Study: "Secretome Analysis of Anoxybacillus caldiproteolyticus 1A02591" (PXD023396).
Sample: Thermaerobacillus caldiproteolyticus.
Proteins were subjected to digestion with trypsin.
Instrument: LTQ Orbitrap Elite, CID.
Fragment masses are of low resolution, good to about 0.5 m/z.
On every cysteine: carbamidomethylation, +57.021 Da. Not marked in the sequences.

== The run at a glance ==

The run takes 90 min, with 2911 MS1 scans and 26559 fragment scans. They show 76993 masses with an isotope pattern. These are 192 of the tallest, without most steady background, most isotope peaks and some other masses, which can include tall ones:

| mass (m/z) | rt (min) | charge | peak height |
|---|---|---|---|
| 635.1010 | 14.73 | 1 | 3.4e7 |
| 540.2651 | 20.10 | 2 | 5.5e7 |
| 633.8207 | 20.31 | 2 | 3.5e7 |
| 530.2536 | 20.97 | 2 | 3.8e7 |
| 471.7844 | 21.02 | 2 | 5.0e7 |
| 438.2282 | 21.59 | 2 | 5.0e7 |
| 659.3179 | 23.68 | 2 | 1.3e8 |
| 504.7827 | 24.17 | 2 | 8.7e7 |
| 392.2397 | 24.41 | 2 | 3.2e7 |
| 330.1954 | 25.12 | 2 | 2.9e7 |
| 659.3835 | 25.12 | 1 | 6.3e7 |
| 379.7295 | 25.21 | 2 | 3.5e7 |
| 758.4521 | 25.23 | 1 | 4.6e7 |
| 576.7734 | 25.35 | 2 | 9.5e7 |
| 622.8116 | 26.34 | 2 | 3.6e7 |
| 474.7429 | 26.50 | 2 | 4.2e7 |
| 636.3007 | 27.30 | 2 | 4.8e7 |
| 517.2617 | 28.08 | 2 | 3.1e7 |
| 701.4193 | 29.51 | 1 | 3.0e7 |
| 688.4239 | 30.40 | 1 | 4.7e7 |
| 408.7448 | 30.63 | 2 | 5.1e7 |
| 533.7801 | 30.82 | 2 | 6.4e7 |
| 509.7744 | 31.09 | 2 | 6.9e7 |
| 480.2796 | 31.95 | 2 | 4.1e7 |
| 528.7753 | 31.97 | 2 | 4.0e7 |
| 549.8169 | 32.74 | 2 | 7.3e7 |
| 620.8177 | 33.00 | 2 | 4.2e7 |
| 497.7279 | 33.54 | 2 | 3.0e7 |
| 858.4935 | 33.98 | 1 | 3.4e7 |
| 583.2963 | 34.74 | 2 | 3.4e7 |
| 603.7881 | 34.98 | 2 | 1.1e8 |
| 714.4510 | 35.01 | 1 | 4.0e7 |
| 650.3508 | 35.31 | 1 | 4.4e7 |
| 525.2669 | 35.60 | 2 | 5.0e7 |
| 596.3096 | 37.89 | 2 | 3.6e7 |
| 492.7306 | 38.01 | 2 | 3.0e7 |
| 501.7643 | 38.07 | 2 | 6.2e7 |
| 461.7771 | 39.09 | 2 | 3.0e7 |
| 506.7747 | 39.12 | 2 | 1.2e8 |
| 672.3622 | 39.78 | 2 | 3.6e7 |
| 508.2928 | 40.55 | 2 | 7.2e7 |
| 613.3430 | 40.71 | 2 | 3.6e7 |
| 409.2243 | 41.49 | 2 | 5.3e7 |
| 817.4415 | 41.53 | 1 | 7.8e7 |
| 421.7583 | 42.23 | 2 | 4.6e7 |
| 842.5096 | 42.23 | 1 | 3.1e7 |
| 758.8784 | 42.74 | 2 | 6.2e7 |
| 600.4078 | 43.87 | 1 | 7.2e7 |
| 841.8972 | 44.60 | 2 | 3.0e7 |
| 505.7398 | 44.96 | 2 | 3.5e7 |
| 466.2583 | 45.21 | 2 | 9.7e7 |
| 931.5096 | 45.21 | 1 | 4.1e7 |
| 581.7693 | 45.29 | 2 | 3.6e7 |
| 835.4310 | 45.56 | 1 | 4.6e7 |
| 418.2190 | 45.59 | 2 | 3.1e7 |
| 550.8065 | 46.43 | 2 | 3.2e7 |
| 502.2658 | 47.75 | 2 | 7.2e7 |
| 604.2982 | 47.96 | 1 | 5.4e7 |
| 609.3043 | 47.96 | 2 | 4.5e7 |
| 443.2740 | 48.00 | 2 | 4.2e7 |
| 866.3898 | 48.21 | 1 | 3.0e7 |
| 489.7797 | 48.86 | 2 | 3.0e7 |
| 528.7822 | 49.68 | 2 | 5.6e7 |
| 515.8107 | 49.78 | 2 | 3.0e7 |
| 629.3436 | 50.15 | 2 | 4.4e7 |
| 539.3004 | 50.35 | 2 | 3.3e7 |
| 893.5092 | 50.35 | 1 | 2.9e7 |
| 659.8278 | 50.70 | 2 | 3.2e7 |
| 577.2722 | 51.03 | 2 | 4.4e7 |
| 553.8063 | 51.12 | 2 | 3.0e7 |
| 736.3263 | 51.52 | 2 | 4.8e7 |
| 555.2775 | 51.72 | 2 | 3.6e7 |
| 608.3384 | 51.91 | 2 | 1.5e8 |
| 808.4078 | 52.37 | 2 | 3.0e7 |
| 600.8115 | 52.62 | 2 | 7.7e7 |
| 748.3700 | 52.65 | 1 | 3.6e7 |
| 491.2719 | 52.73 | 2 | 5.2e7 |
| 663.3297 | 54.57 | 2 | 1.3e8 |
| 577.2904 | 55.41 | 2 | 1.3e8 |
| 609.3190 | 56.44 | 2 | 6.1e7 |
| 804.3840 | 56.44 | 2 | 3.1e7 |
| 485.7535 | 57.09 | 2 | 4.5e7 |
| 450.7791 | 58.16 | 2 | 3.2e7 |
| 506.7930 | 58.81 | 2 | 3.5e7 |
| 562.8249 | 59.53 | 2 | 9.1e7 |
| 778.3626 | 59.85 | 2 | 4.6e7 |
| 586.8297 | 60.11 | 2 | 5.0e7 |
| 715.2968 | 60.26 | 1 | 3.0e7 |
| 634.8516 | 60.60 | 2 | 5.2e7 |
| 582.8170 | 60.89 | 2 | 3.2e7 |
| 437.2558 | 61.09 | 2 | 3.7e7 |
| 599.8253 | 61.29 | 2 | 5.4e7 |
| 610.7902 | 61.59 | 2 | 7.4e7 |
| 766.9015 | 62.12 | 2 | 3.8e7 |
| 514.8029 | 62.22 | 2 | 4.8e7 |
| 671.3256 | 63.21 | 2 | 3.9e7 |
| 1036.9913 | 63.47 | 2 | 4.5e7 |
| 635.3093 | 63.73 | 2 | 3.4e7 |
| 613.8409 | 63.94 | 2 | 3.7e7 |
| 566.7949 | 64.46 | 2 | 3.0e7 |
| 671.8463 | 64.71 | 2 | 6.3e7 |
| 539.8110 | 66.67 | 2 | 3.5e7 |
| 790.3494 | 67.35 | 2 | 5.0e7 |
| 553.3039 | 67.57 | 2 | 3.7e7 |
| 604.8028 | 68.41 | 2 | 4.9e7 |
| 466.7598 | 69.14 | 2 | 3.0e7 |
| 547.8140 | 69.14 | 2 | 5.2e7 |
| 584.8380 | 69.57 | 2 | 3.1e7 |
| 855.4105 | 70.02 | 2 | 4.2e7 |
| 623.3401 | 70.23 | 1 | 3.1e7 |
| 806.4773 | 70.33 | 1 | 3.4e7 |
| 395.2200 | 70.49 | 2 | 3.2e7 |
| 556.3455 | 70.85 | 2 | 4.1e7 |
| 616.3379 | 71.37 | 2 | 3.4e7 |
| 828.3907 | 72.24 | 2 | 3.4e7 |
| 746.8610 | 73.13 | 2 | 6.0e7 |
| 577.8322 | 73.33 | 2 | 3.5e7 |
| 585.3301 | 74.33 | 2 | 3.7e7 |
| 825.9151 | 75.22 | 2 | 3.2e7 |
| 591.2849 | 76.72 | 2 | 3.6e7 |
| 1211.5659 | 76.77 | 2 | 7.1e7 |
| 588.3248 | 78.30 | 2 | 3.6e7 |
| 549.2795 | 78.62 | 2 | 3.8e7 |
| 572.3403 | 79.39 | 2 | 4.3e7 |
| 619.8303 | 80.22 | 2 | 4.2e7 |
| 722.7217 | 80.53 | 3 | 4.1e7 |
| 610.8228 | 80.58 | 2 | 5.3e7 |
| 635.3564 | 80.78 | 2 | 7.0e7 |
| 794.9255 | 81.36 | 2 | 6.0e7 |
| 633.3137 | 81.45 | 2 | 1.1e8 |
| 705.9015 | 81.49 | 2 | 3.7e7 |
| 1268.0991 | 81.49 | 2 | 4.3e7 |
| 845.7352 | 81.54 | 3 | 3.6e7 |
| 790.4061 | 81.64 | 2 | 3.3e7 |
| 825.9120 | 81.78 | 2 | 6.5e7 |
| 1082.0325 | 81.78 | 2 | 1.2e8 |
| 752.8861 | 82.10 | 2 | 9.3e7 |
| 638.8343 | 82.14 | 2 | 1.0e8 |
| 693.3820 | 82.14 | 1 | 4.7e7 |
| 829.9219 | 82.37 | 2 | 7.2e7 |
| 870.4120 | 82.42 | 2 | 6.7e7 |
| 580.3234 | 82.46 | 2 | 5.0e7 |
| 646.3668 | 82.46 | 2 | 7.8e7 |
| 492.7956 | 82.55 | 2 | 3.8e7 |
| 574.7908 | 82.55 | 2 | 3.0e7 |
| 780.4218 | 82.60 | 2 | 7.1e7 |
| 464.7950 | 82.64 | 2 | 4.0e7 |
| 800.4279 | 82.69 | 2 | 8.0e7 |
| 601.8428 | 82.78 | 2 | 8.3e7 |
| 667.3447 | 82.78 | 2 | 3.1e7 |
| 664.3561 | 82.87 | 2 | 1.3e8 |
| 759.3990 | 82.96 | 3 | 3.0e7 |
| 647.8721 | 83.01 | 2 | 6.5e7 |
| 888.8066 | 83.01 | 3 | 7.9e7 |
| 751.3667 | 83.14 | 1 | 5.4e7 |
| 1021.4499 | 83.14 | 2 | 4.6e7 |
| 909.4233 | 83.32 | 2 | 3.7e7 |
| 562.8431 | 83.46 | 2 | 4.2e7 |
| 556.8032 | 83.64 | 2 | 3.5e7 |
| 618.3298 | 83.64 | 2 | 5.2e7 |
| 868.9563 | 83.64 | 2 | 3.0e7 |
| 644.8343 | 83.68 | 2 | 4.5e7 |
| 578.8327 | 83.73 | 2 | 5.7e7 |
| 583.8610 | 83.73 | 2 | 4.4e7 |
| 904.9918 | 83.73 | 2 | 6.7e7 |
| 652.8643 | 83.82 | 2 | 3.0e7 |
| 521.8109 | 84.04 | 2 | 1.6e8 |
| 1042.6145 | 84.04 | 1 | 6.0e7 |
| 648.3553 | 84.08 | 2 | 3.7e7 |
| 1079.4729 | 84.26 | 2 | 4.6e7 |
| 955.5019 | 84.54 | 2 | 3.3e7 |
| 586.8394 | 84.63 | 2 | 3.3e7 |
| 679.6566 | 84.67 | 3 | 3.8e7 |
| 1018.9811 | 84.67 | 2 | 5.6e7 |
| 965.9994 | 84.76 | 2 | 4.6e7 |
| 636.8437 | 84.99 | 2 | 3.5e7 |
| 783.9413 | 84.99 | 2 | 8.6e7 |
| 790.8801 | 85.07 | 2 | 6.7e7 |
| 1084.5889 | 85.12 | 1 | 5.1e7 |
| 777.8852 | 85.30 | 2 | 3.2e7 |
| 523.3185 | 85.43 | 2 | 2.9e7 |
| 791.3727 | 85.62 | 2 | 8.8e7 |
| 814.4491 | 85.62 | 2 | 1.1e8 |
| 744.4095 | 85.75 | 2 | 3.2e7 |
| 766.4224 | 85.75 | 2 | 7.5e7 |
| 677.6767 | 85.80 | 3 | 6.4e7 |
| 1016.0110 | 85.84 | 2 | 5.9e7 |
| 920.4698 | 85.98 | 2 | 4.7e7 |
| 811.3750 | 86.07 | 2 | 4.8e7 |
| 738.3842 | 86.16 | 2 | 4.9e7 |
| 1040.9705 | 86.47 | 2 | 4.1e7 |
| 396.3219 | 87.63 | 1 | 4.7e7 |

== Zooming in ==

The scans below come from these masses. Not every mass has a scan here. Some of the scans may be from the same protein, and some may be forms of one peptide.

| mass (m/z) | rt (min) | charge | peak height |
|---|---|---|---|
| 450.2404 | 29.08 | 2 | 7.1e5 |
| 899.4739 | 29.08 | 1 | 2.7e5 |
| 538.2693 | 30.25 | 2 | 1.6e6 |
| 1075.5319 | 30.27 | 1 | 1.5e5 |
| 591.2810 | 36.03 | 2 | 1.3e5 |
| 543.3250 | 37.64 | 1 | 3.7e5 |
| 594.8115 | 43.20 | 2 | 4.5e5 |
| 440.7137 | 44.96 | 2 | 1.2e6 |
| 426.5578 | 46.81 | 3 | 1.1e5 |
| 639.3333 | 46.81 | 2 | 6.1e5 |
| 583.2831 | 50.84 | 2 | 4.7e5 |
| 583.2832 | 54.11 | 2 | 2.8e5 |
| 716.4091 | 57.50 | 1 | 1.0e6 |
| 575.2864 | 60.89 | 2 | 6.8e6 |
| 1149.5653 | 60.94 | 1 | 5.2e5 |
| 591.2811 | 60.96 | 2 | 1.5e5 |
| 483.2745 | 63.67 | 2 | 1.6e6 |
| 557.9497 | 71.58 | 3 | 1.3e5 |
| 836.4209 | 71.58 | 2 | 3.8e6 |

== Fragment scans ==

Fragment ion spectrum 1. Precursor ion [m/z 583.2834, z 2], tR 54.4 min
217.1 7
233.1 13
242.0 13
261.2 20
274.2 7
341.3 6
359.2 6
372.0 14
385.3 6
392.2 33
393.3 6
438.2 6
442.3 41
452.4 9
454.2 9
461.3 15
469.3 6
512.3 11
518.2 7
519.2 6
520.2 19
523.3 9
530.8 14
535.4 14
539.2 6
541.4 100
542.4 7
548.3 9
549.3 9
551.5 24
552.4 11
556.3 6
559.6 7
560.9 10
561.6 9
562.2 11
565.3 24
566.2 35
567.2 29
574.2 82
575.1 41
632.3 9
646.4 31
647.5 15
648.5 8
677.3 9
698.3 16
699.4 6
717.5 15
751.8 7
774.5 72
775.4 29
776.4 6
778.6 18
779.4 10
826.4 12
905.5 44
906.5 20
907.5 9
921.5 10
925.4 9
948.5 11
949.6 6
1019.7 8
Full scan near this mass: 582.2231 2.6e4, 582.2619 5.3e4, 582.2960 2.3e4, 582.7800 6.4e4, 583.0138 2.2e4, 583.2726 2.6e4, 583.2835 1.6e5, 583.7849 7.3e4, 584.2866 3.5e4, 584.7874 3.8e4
Fragment matches:
y6: 646.4
y7 +A: 717.5
y7^2: 359.2
y8 +G: 774.5
y9 +M: 905.5
b2 +M(ox)L: 261.2
b3 +M: 392.2
b5 +GA: 520.2
a2: 233.1
p-H2O^2: 574.2
b3+i: 393.3
y6+i: 647.5
y8+i: 775.4
y9+i: 906.5
Peptide call: M(ox)LMGAGDEVVK
Confidence in the match: 0.75
Other possibilities: MLM(ox)GAGDEVVK (prob. 0.25)
Too few site-determining ions to place the modification firmly.
Protein: acetate--CoA ligase (HNR31_000583, A0A7W0BWT8, Thermaerobacillus caldiproteolyticus)

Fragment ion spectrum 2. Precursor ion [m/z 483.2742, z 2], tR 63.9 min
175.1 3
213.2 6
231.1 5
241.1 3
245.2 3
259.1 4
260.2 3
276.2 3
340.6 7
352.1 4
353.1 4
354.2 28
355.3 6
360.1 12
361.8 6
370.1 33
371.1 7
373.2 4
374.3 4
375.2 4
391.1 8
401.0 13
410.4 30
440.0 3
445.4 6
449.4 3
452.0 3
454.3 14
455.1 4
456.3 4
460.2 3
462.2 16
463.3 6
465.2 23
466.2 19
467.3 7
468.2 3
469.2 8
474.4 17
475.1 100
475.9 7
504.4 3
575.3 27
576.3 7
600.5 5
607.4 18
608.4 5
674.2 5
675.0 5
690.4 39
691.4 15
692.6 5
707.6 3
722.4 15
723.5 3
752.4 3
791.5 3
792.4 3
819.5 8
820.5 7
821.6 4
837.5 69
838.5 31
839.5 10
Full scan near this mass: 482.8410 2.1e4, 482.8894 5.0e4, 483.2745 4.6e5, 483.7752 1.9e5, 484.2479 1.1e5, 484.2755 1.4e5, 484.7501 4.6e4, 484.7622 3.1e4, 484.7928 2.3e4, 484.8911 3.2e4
Fragment matches:
y1 +R: 175.1
y4 +SSL: 462.2
y5 +L: 575.3
y6 +D: 690.4
y7 +F: 837.5
b2 +KF: 276.2
b3 +D: 391.1
b4 +L: 504.4
b7 +SSL: 791.5
y7-H2O: 819.5
y7-H2O^2: 410.4
b2-NH3: 259.1
b3-H2O: 373.2
b3-NH3: 374.3
p-H2O^2: 474.4
p-NH3^2: 475.1
y4+i: 463.3
y5+i: 576.3
y6+i: 691.4
y7+i: 838.5
Peptide call: KFDLSSLR
Confidence in the match: 0.99
Protein: acetate--CoA ligase (HNR31_000583, A0A7W0BWT8, Thermaerobacillus caldiproteolyticus)

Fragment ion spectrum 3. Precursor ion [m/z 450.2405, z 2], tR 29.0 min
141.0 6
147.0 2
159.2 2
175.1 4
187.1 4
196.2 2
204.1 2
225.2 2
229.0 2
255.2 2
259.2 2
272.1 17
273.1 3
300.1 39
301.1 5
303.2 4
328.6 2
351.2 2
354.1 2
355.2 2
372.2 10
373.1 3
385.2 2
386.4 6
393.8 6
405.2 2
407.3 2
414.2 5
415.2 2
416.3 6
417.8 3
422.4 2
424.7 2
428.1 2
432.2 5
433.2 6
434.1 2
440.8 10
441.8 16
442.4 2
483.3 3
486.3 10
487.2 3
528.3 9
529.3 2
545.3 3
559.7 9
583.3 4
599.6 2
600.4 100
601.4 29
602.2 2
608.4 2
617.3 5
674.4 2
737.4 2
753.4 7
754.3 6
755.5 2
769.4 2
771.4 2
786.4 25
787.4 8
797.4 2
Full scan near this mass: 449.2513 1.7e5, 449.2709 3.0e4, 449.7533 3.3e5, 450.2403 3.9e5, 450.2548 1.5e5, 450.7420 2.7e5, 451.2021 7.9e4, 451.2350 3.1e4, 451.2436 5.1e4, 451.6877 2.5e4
Fragment matches:
y3 +PQK: 372.2
y4 +N: 486.3
y5 +N: 600.4
y6 +W: 786.4
y6^2: 393.8
b2 +IW: 300.1
b3 +N: 414.2
b4 +N: 528.3
b6 +PQ: 753.4
y5-NH3: 583.3
a2: 272.1
a3: 386.4
y3+i: 373.1
y4+i: 487.2
b4+i: 529.3
y5+i: 601.4
y6+i: 787.4
Peptide call: IWNNPQK
Confidence in the match: 0.98
Protein: acetate--CoA ligase (HNR31_000583, A0A7W0BWT8, Thermaerobacillus caldiproteolyticus)

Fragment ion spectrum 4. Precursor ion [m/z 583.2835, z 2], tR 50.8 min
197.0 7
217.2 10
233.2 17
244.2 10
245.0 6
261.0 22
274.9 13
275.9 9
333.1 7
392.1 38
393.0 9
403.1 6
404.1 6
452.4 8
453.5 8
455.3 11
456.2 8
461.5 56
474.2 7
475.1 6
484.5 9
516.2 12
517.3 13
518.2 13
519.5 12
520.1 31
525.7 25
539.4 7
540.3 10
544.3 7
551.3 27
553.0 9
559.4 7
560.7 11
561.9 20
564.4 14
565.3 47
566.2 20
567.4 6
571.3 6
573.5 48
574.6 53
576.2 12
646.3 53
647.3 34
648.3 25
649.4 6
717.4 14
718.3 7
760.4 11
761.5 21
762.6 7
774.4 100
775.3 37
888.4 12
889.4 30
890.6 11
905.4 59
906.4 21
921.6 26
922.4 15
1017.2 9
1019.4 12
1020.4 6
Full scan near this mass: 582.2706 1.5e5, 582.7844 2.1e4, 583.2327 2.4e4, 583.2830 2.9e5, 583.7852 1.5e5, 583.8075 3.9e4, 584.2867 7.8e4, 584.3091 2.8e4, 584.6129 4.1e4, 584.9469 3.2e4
Fragment matches:
y4: 474.2
y6 +GD: 646.3
y7 +A: 717.4
y8 +G: 774.4
y9 +M: 905.4
y9^2: 453.5
b2 +M(ox)L: 261.0
b3 +M: 392.1
b5 +GA: 520.1
b10: 1019.4
y5-H2O: 571.3
y9-NH3: 888.4
a2: 233.2
p-H2O^2: 574.6
b3+i: 393.0
y7+i: 718.3
y8+i: 775.3
y9+i: 906.4
b10+i: 1020.4
Peptide call: M(ox)LMGAGDEVVK
Confidence in the match: 0.80
Other possibilities: MLM(ox)GAGDEVVK (prob. 0.15)
Too few site-determining ions to place the modification firmly.
Protein: acetate--CoA ligase (HNR31_000583, A0A7W0BWT8, Thermaerobacillus caldiproteolyticus)

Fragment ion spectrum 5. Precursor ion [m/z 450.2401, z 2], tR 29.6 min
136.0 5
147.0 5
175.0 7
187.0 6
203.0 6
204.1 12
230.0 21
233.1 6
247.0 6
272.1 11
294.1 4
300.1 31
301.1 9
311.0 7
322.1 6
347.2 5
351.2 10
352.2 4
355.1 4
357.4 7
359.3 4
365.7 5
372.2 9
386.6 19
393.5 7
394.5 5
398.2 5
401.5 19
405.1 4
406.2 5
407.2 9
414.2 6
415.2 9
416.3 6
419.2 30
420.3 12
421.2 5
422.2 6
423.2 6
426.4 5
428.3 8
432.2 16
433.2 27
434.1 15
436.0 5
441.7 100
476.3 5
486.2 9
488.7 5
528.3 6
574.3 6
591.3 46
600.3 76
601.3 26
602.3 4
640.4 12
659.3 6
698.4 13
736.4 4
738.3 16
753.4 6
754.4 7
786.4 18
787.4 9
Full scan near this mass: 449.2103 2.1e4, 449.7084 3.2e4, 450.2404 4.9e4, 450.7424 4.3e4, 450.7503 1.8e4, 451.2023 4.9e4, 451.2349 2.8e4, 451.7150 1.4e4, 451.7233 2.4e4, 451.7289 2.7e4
The same precursor as scan 3. Shared peaks include scan 3's b2, b3, b4, b6, y3, y4, y5 and y6.
Fragment matches:
y1 +K: 147.0
y3 +PQ: 372.2
y4 +N: 486.2
y5 +N: 600.3
y6 +W: 786.4
b2 +IW: 300.1
b3 +N: 414.2
b4 +N: 528.3
b6 +PQ: 753.4
y3-NH3: 355.1
b6-NH3: 736.4
a2: 272.1
y5+i: 601.3
y6+i: 787.4
Peptide call: IWNNPQK
Confidence in the match: 0.95
Protein: acetate--CoA ligase (HNR31_000583, A0A7W0BWT8, Thermaerobacillus caldiproteolyticus)

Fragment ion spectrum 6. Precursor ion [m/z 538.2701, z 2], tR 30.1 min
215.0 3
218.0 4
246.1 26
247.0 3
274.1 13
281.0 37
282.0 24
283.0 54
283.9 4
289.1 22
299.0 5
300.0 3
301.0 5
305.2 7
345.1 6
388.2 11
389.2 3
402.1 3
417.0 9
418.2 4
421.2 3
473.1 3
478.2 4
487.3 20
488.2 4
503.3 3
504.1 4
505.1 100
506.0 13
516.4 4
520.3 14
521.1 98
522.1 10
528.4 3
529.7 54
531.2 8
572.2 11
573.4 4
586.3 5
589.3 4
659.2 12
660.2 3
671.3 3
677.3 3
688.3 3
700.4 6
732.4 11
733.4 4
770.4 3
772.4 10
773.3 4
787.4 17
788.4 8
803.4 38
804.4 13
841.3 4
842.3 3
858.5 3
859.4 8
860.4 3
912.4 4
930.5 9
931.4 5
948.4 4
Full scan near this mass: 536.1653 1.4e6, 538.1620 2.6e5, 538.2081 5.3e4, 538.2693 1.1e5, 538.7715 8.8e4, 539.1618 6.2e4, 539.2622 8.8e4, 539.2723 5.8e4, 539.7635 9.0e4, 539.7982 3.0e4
Fragment matches:
y4: 388.2
y5 +V: 487.3
y6 +V: 586.3
y7 +N: 700.4
y9 +AS: 858.5
b2 +CG: 218.0
b6: 589.3
b7 +V: 688.3
b5-NH3: 473.1
b6-NH3: 572.2
b7-NH3: 671.3
b3 or y3: 289.1
y8 or b8: 787.4
y4+i: 389.2
y5+i: 488.2
b6-NH3+i: 573.4
Peptide call: CGASNVVVGGR
Confidence in the match: 0.99
Protein: acetate--CoA ligase (HNR31_000583, A0A7W0BWT8, Thermaerobacillus caldiproteolyticus)

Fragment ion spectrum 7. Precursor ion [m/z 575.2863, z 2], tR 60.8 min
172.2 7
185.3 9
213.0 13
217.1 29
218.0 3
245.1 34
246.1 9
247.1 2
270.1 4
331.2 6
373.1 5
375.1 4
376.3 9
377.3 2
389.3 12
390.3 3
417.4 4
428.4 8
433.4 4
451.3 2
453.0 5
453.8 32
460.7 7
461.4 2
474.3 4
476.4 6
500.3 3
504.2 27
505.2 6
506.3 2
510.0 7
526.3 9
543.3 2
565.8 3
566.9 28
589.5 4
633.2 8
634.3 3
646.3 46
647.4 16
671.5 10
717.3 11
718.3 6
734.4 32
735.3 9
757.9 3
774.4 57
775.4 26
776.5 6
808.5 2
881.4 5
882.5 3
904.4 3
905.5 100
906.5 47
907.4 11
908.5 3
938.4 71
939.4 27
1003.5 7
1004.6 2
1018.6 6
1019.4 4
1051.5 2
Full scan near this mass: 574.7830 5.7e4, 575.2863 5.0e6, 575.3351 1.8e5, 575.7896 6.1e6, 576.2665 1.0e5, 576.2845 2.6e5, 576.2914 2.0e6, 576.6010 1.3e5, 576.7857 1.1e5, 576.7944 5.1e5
Fragment matches:
y4: 474.3
y5 +D: 589.5
y6 +G: 646.3
y7 +A: 717.3
y8 +G: 774.4
y9 +M: 905.5
y10 +L: 1018.6
b2 +ML: 245.1
b3 +M: 376.3
b5 +GA: 504.2
b9: 904.4
b10 +V: 1003.5
b6-H2O: 543.3
a2: 217.1
b3+i: 377.3
b5+i: 505.2
y6+i: 647.4
y7+i: 718.3
y8+i: 775.4
y9+i: 906.5
b10+i: 1004.6
y10+i: 1019.4
Peptide call: MLMGAGDEVVK
Confidence in the match: 0.98
Protein: acetate--CoA ligase (HNR31_000583, A0A7W0BWT8, Thermaerobacillus caldiproteolyticus)

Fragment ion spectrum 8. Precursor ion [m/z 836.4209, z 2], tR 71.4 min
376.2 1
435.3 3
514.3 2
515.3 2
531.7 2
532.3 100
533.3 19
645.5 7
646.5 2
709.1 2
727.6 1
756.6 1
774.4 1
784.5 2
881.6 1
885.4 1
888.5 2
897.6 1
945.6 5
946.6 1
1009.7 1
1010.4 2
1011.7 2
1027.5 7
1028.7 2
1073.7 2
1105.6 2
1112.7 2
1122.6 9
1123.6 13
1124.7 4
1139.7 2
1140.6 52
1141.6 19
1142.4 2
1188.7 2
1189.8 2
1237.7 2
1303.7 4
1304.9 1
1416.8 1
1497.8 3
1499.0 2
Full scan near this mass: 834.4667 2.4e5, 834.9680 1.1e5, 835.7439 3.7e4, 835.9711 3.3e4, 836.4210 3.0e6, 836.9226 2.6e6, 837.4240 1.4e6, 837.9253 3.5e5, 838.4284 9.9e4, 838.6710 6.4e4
Fragment matches:
y3 +PYR: 435.3
y4 +P: 532.3
y5 +L: 645.5
y7 +NE: 888.5
y8 +G: 945.6
y10 +DQ: 1188.7
y11 +D: 1303.7
y12^2 +I: 709.1
b8: 784.5
b10 +NE: 1027.5
b11 +L: 1140.6
b14 +PPY: 1497.8
b10-NH3: 1010.4
b11-H2O: 1122.6
b11-NH3: 1123.6
y4+i: 533.3
y5+i: 646.5
y8+i: 946.6
b10+i: 1028.7
b11-NH3+i: 1124.7
b11+i: 1141.6
y10+i: 1189.8
b14+i: 1499.0
Peptide call: AAIIDDQGNELPPYR
Confidence in the match: 0.99
Protein: acetate--CoA ligase (HNR31_000583, A0A7W0BWT8, Thermaerobacillus caldiproteolyticus)

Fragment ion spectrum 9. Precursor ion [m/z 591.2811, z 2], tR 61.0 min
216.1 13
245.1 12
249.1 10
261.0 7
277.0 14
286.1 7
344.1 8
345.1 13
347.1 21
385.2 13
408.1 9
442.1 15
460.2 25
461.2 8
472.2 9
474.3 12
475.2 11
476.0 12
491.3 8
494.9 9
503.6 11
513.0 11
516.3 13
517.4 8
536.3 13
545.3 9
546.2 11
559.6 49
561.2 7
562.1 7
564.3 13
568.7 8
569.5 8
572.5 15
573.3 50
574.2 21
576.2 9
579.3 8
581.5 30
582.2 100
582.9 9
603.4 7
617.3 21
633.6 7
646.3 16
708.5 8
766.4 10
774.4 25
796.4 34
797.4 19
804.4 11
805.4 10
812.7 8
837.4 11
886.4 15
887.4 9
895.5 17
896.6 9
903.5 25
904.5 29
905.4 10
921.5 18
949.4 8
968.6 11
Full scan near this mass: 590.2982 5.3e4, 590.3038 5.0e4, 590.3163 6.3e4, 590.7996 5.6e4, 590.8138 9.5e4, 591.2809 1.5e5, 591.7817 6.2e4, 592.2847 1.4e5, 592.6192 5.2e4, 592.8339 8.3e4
Relative to scan 7, the neutral mass is about 31.99 Da heavier. Shared peaks include scan 7's y4, y6 and y8. Shifted by that mass: that scan's b3 to 408.1, b5 to 536.3.
Fragment matches:
y3 +VVK: 345.1
y4 +E: 474.3
y6 +GD: 646.3
y8 +GA: 774.4
y9 +M(ox): 921.5
b2 +M(ox)L: 261.0
b3 +M(ox): 408.1
b5 +GA: 536.3
b7 +GD: 708.5
b8 +E: 837.4
y9-NH3: 904.5
p-H2O^2: 582.2
y9-NH3+i: 905.4
Peptide call: M(ox)LM(ox)GAGDEVVK
Confidence in the match: 0.99
Protein: acetate--CoA ligase (HNR31_000583, A0A7W0BWT8, Thermaerobacillus caldiproteolyticus)

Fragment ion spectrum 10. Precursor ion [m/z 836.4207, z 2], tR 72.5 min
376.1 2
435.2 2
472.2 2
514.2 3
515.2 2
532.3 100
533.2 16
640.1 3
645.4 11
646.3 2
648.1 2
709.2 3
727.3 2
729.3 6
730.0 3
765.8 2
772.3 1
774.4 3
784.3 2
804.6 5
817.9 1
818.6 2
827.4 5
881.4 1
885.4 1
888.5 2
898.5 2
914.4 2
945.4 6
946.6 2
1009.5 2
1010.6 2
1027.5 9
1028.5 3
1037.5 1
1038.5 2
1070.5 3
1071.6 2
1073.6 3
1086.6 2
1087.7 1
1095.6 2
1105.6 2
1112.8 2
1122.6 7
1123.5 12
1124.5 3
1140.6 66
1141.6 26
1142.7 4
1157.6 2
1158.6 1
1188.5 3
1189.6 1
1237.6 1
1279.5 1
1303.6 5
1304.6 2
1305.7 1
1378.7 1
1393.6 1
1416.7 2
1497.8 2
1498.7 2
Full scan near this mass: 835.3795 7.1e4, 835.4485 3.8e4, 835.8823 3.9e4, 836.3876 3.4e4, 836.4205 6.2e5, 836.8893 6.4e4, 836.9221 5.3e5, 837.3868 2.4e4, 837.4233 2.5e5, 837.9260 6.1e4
The same precursor as scan 8. Shared peaks include that scan's b11, b14, y3, y4, y5, y8, y10 and y11.
Fragment matches:
y3 +PYR: 435.2
y4 +P: 532.3
y5 +L: 645.4
y6 +E: 774.4
y8 +GN: 945.4
y9 +Q: 1073.6
y10 +D: 1188.5
y11 +D: 1303.6
b7: 727.3
b8 +G: 784.3
b10 +NE: 1027.5
b11 +L: 1140.6
b12 +P: 1237.6
b14 +PY: 1497.8
y4-H2O: 514.2
b10-NH3: 1010.6
b11-H2O: 1122.6
b11-NH3: 1123.5
p-H2O^2: 827.4
y4+i: 533.2
y5+i: 646.3
y8+i: 946.6
b10+i: 1028.5
b11-NH3+i: 1124.5
b11+i: 1141.6
y10+i: 1189.6
y11+i: 1304.6
Peptide call: AAIIDDQGNELPPYR
Confidence in the match: 0.99
Protein: acetate--CoA ligase (HNR31_000583, A0A7W0BWT8, Thermaerobacillus caldiproteolyticus)

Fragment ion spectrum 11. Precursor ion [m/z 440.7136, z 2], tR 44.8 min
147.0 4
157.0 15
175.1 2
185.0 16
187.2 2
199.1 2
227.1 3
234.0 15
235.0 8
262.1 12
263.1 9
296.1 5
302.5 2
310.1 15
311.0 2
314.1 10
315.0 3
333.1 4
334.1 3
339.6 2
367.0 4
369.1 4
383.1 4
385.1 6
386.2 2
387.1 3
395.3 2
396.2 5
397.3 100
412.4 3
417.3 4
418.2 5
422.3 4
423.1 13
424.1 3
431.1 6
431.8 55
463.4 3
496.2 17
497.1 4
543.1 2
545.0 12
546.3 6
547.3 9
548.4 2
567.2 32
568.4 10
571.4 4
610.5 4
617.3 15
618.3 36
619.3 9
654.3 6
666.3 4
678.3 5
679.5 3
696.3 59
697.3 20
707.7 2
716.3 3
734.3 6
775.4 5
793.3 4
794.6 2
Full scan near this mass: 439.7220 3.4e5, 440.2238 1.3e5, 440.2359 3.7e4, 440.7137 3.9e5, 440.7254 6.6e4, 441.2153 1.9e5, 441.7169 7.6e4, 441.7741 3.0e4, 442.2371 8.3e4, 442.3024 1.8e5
Fragment matches:
y1 +K: 147.0
y2 +Y: 310.1
y3 +W: 496.2
y4 +A: 567.2
y5 +E: 696.3
y6 +P: 793.3
y6^2: 397.3
b2 +SP: 185.0
b3 +E: 314.1
b4 +A: 385.1
b6 +WY: 734.3
y5-H2O: 678.3
b3-H2O: 296.1
b4-H2O: 367.0
b6-H2O: 716.3
a2: 157.0
p-H2O^2: 431.8
b4+i: 386.2
y3+i: 497.1
y4+i: 568.4
y5-H2O+i: 679.5
y5+i: 697.3
Peptide call: SPEAWYK
Confidence in the match: 0.99
Protein: acetate--CoA ligase (HNR31_000583, A0A7W0BWT8, Thermaerobacillus caldiproteolyticus)

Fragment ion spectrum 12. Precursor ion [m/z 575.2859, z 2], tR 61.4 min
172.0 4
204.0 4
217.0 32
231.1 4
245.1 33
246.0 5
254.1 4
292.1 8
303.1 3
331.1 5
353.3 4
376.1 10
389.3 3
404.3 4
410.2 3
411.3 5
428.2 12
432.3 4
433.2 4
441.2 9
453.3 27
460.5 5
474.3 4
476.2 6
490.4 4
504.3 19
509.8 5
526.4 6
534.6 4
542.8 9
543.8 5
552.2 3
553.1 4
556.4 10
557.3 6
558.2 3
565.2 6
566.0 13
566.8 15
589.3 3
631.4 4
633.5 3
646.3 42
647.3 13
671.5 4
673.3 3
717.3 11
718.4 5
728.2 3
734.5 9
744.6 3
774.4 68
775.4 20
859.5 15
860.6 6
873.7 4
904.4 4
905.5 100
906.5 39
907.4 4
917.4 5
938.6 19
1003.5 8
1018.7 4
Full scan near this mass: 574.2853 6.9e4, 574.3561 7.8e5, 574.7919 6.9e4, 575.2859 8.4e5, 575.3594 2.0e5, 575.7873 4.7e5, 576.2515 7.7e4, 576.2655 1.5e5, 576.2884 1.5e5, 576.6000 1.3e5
The same precursor as scan 7. Shared peaks include that scan's b9, b10, y4, y5, y6, y7, y8 and y9.
Fragment matches:
y4: 474.3
y5 +D: 589.3
y6 +G: 646.3
y7 +A: 717.3
y8 +G: 774.4
y9 +M: 905.5
y9^2: 453.3
y10^2 +L: 509.8
b2 +ML: 245.1
b3 +M: 376.1
b5 +GA: 504.3
b9: 904.4
b10 +V: 1003.5
a2: 217.0
y6+i: 647.3
y7+i: 718.4
y8+i: 775.4
y9+i: 906.5
Peptide call: MLMGAGDEVVK
Confidence in the match: 0.99
Protein: acetate--CoA ligase (HNR31_000583, A0A7W0BWT8, Thermaerobacillus caldiproteolyticus)

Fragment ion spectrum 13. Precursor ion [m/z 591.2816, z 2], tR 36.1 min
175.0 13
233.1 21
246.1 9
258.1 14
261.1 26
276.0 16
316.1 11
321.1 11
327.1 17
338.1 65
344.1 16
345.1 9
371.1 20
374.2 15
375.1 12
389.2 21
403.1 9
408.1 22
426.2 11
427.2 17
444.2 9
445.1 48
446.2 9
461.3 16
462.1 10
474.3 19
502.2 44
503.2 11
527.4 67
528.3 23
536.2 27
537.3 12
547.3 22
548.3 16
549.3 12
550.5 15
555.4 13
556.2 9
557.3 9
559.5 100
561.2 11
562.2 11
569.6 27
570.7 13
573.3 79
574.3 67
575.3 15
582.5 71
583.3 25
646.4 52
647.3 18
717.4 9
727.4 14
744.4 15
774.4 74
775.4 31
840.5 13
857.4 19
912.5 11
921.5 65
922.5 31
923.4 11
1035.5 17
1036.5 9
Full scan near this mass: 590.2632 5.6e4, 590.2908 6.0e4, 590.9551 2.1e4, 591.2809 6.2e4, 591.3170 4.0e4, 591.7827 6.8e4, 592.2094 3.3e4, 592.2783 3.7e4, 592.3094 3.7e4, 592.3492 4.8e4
The same precursor as scan 9, but 25 min earlier. The peaks in common include that scan's b2, b3, b5, y4, y6, y8 and y9.
Fragment matches:
y2 +VK: 246.1
y4 +EV: 474.3
y6 +GD: 646.4
y7 +A: 717.4
y8 +G: 774.4
y9 +M(ox): 921.5
y9^2: 461.3
b2 +M(ox)L: 261.1
b3 +M(ox): 408.1
b5 +GA: 536.2
b10: 1035.5
a2: 233.1
p-H2O^2: 582.5
b5+i: 537.3
y6+i: 647.3
y8+i: 775.4
y9+i: 922.5
b10+i: 1036.5
Peptide call: M(ox)LM(ox)GAGDEVVK
Confidence in the match: 0.99
Protein: acetate--CoA ligase (HNR31_000583, A0A7W0BWT8, Thermaerobacillus caldiproteolyticus)

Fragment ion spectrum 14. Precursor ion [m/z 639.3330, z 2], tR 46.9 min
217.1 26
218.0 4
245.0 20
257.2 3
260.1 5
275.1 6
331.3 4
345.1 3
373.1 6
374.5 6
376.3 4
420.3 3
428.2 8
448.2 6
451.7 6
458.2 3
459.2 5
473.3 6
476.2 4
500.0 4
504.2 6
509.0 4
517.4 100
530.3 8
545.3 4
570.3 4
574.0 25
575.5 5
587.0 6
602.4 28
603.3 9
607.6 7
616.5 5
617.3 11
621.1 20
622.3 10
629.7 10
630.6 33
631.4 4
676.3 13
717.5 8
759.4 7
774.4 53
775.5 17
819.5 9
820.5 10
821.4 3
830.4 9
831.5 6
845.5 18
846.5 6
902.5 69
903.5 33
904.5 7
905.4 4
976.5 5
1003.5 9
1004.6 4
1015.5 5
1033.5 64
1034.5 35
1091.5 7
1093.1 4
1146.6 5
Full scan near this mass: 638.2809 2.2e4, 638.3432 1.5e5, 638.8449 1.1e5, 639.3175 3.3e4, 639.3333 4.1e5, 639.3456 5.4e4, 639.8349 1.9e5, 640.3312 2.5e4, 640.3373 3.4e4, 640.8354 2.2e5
Compared with scan 7, this peptide measures about 128.09 Da heavier. Shared peaks include scan 7's b2, b3, b5 and b10. Shifted by that mass: scan 7's y4 to 602.4 (y5 here), y5 to 717.5 (y6 here), y6 to 774.4 (y7 here), y7 to 845.5 (y8 here), y8 to 902.5 (y9 here).
Fragment matches:
y2 +KK: 275.1
y4 +VV: 473.3
y5 +E: 602.4
y6 +D: 717.5
y7 +G: 774.4
y8 +A: 845.5
y9 +G: 902.5
y10 +M: 1033.5
y10^2: 517.4
y11 +L: 1146.6
y11^2: 574.0
b2 +ML: 245.0
b3 +M: 376.3
b5 +GA: 504.2
b7 +GD: 676.3
b10 +EVV: 1003.5
y2-H2O: 257.2
y10-H2O: 1015.5
a2: 217.1
a5: 476.2
p-H2O^2: 630.6
y5+i: 603.3
y7+i: 775.5
y8+i: 846.5
y9+i: 903.5
b10+i: 1004.6
y10+i: 1034.5
Peptide call: MLMGAGDEVVKK
Confidence in the match: 0.99
Protein: acetate--CoA ligase (HNR31_000583, A0A7W0BWT8, Thermaerobacillus caldiproteolyticus)

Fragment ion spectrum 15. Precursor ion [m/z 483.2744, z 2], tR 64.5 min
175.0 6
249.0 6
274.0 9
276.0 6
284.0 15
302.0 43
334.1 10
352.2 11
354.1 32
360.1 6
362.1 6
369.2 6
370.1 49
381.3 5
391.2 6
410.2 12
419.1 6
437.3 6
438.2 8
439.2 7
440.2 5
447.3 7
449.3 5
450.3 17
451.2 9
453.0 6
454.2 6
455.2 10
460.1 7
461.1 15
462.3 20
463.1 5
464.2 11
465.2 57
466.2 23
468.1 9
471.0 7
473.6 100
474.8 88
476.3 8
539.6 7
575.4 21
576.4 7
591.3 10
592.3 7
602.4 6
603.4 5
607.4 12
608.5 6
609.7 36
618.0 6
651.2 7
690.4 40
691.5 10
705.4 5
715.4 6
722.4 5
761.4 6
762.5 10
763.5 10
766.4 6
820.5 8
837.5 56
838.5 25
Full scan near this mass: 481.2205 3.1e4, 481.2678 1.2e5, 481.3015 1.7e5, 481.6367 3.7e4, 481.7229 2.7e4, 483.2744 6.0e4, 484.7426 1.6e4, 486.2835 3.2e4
Same precursor as scan 2. The peaks in common include scan 2's b3, y1, y4, y5, y6 and y7.
Fragment matches:
y1 +R: 175.0
y4 +SSL: 462.3
y5 +L: 575.4
y6 +D: 690.4
y7 +F: 837.5
b3 +KFD: 391.2
b5 +LS: 591.3
y7-NH3: 820.5
y7-H2O^2: 410.2
a4: 476.3
a7: 763.5
y4+i: 463.1
y5+i: 576.4
y6+i: 691.5
y7+i: 838.5
Peptide call: KFDLSSLR
Confidence in the match: 0.99
Protein: acetate--CoA ligase (HNR31_000583, A0A7W0BWT8, Thermaerobacillus caldiproteolyticus)

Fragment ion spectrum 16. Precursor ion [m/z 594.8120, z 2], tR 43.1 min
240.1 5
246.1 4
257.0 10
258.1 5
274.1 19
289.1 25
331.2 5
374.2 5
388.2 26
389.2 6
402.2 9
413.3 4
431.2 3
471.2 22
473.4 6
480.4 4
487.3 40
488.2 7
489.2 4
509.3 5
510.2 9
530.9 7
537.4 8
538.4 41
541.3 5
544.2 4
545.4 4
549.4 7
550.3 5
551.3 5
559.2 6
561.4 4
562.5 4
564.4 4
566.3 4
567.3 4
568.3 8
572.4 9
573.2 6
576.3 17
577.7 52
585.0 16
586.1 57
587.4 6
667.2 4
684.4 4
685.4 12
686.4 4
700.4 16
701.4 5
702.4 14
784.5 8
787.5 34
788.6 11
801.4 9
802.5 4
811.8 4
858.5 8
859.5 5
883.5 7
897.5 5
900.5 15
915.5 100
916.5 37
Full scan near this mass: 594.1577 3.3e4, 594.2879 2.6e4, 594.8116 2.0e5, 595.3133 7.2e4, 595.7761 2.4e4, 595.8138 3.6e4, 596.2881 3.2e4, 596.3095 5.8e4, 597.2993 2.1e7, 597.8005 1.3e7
Against scan 6, the neutral mass is about 113.08 Da heavier. Shared peaks include scan 6's y4, y5, y7 and y9. Moved by the same mass: scan 6's b2 to 331.2 (b3 here), b6 to 702.4 (b7 here), b7 to 801.4 (b8 here).
Fragment matches:
y3 +GGR: 289.1
y4 +V: 388.2
y5 +V: 487.3
y7 +NV: 700.4
y8 +S: 787.5
y9 +A: 858.5
y10 +G: 915.5
y11^2 +C: 538.4
b2 +LC: 274.1
b3 +G: 331.2
b4 +A: 402.2
b7 +SNV: 702.4
b8 +V: 801.4
b9 +V: 900.5
y6-H2O: 568.3
y10-H2O: 897.5
b5-H2O: 471.2
b7-NH3: 685.4
b9-NH3: 883.5
a2: 246.1
a4: 374.2
p-H2O^2: 586.1
y4+i: 389.2
y5+i: 488.2
b7-NH3+i: 686.4
y7+i: 701.4
y8+i: 788.6
b8+i: 802.5
y9+i: 859.5
y10+i: 916.5
Peptide call: LCGASNVVVGGR
Confidence in the match: 0.99
Protein: acetate--CoA ligase (HNR31_000583, A0A7W0BWT8, Thermaerobacillus caldiproteolyticus)

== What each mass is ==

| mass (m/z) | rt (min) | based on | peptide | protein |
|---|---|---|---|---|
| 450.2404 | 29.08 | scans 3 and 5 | IWNNPQK | acetate--CoA ligase (A0A7W0BWT8) |
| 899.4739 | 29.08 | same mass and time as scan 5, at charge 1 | IWNNPQK | acetate--CoA ligase (A0A7W0BWT8) |
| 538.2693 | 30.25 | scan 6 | CGASNVVVGGR | acetate--CoA ligase (A0A7W0BWT8) |
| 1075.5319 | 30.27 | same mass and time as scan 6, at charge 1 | CGASNVVVGGR | acetate--CoA ligase (A0A7W0BWT8) |
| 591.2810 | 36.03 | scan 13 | M(ox)LM(ox)GAGDEVVK | acetate--CoA ligase (A0A7W0BWT8) |
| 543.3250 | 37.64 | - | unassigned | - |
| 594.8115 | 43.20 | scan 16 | LCGASNVVVGGR | acetate--CoA ligase (A0A7W0BWT8) |
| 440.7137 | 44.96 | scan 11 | SPEAWYK | acetate--CoA ligase (A0A7W0BWT8) |
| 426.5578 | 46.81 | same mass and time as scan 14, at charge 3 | MLMGAGDEVVKK | acetate--CoA ligase (A0A7W0BWT8) |
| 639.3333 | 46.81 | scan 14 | MLMGAGDEVVKK | acetate--CoA ligase (A0A7W0BWT8) |
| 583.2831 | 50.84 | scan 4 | M(ox)LMGAGDEVVK (site uncertain) | acetate--CoA ligase (A0A7W0BWT8) |
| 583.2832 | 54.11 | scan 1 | M(ox)LMGAGDEVVK (site uncertain) | acetate--CoA ligase (A0A7W0BWT8) |
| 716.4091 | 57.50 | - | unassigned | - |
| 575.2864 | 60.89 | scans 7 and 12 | MLMGAGDEVVK | acetate--CoA ligase (A0A7W0BWT8) |
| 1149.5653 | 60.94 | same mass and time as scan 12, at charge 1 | MLMGAGDEVVK | acetate--CoA ligase (A0A7W0BWT8) |
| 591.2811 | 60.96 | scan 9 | M(ox)LM(ox)GAGDEVVK | acetate--CoA ligase (A0A7W0BWT8) |
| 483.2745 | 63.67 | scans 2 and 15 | KFDLSSLR | acetate--CoA ligase (A0A7W0BWT8) |
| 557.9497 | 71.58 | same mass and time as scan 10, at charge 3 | AAIIDDQGNELPPYR | acetate--CoA ligase (A0A7W0BWT8) |
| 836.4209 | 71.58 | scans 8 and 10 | AAIIDDQGNELPPYR | acetate--CoA ligase (A0A7W0BWT8) |

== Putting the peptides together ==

- Scans 1, 2, 3, 4, 5, 6, 7, 8, 9, 10, 11, 12, 13, 14, 15 and 16: 8 peptides of acetate--CoA ligase (HNR31_000583, A0A7W0BWT8, Thermaerobacillus caldiproteolyticus). These scans cover residues 271-282, 284-290, 309-327, 388-402 and 419-425 of its 571 residues.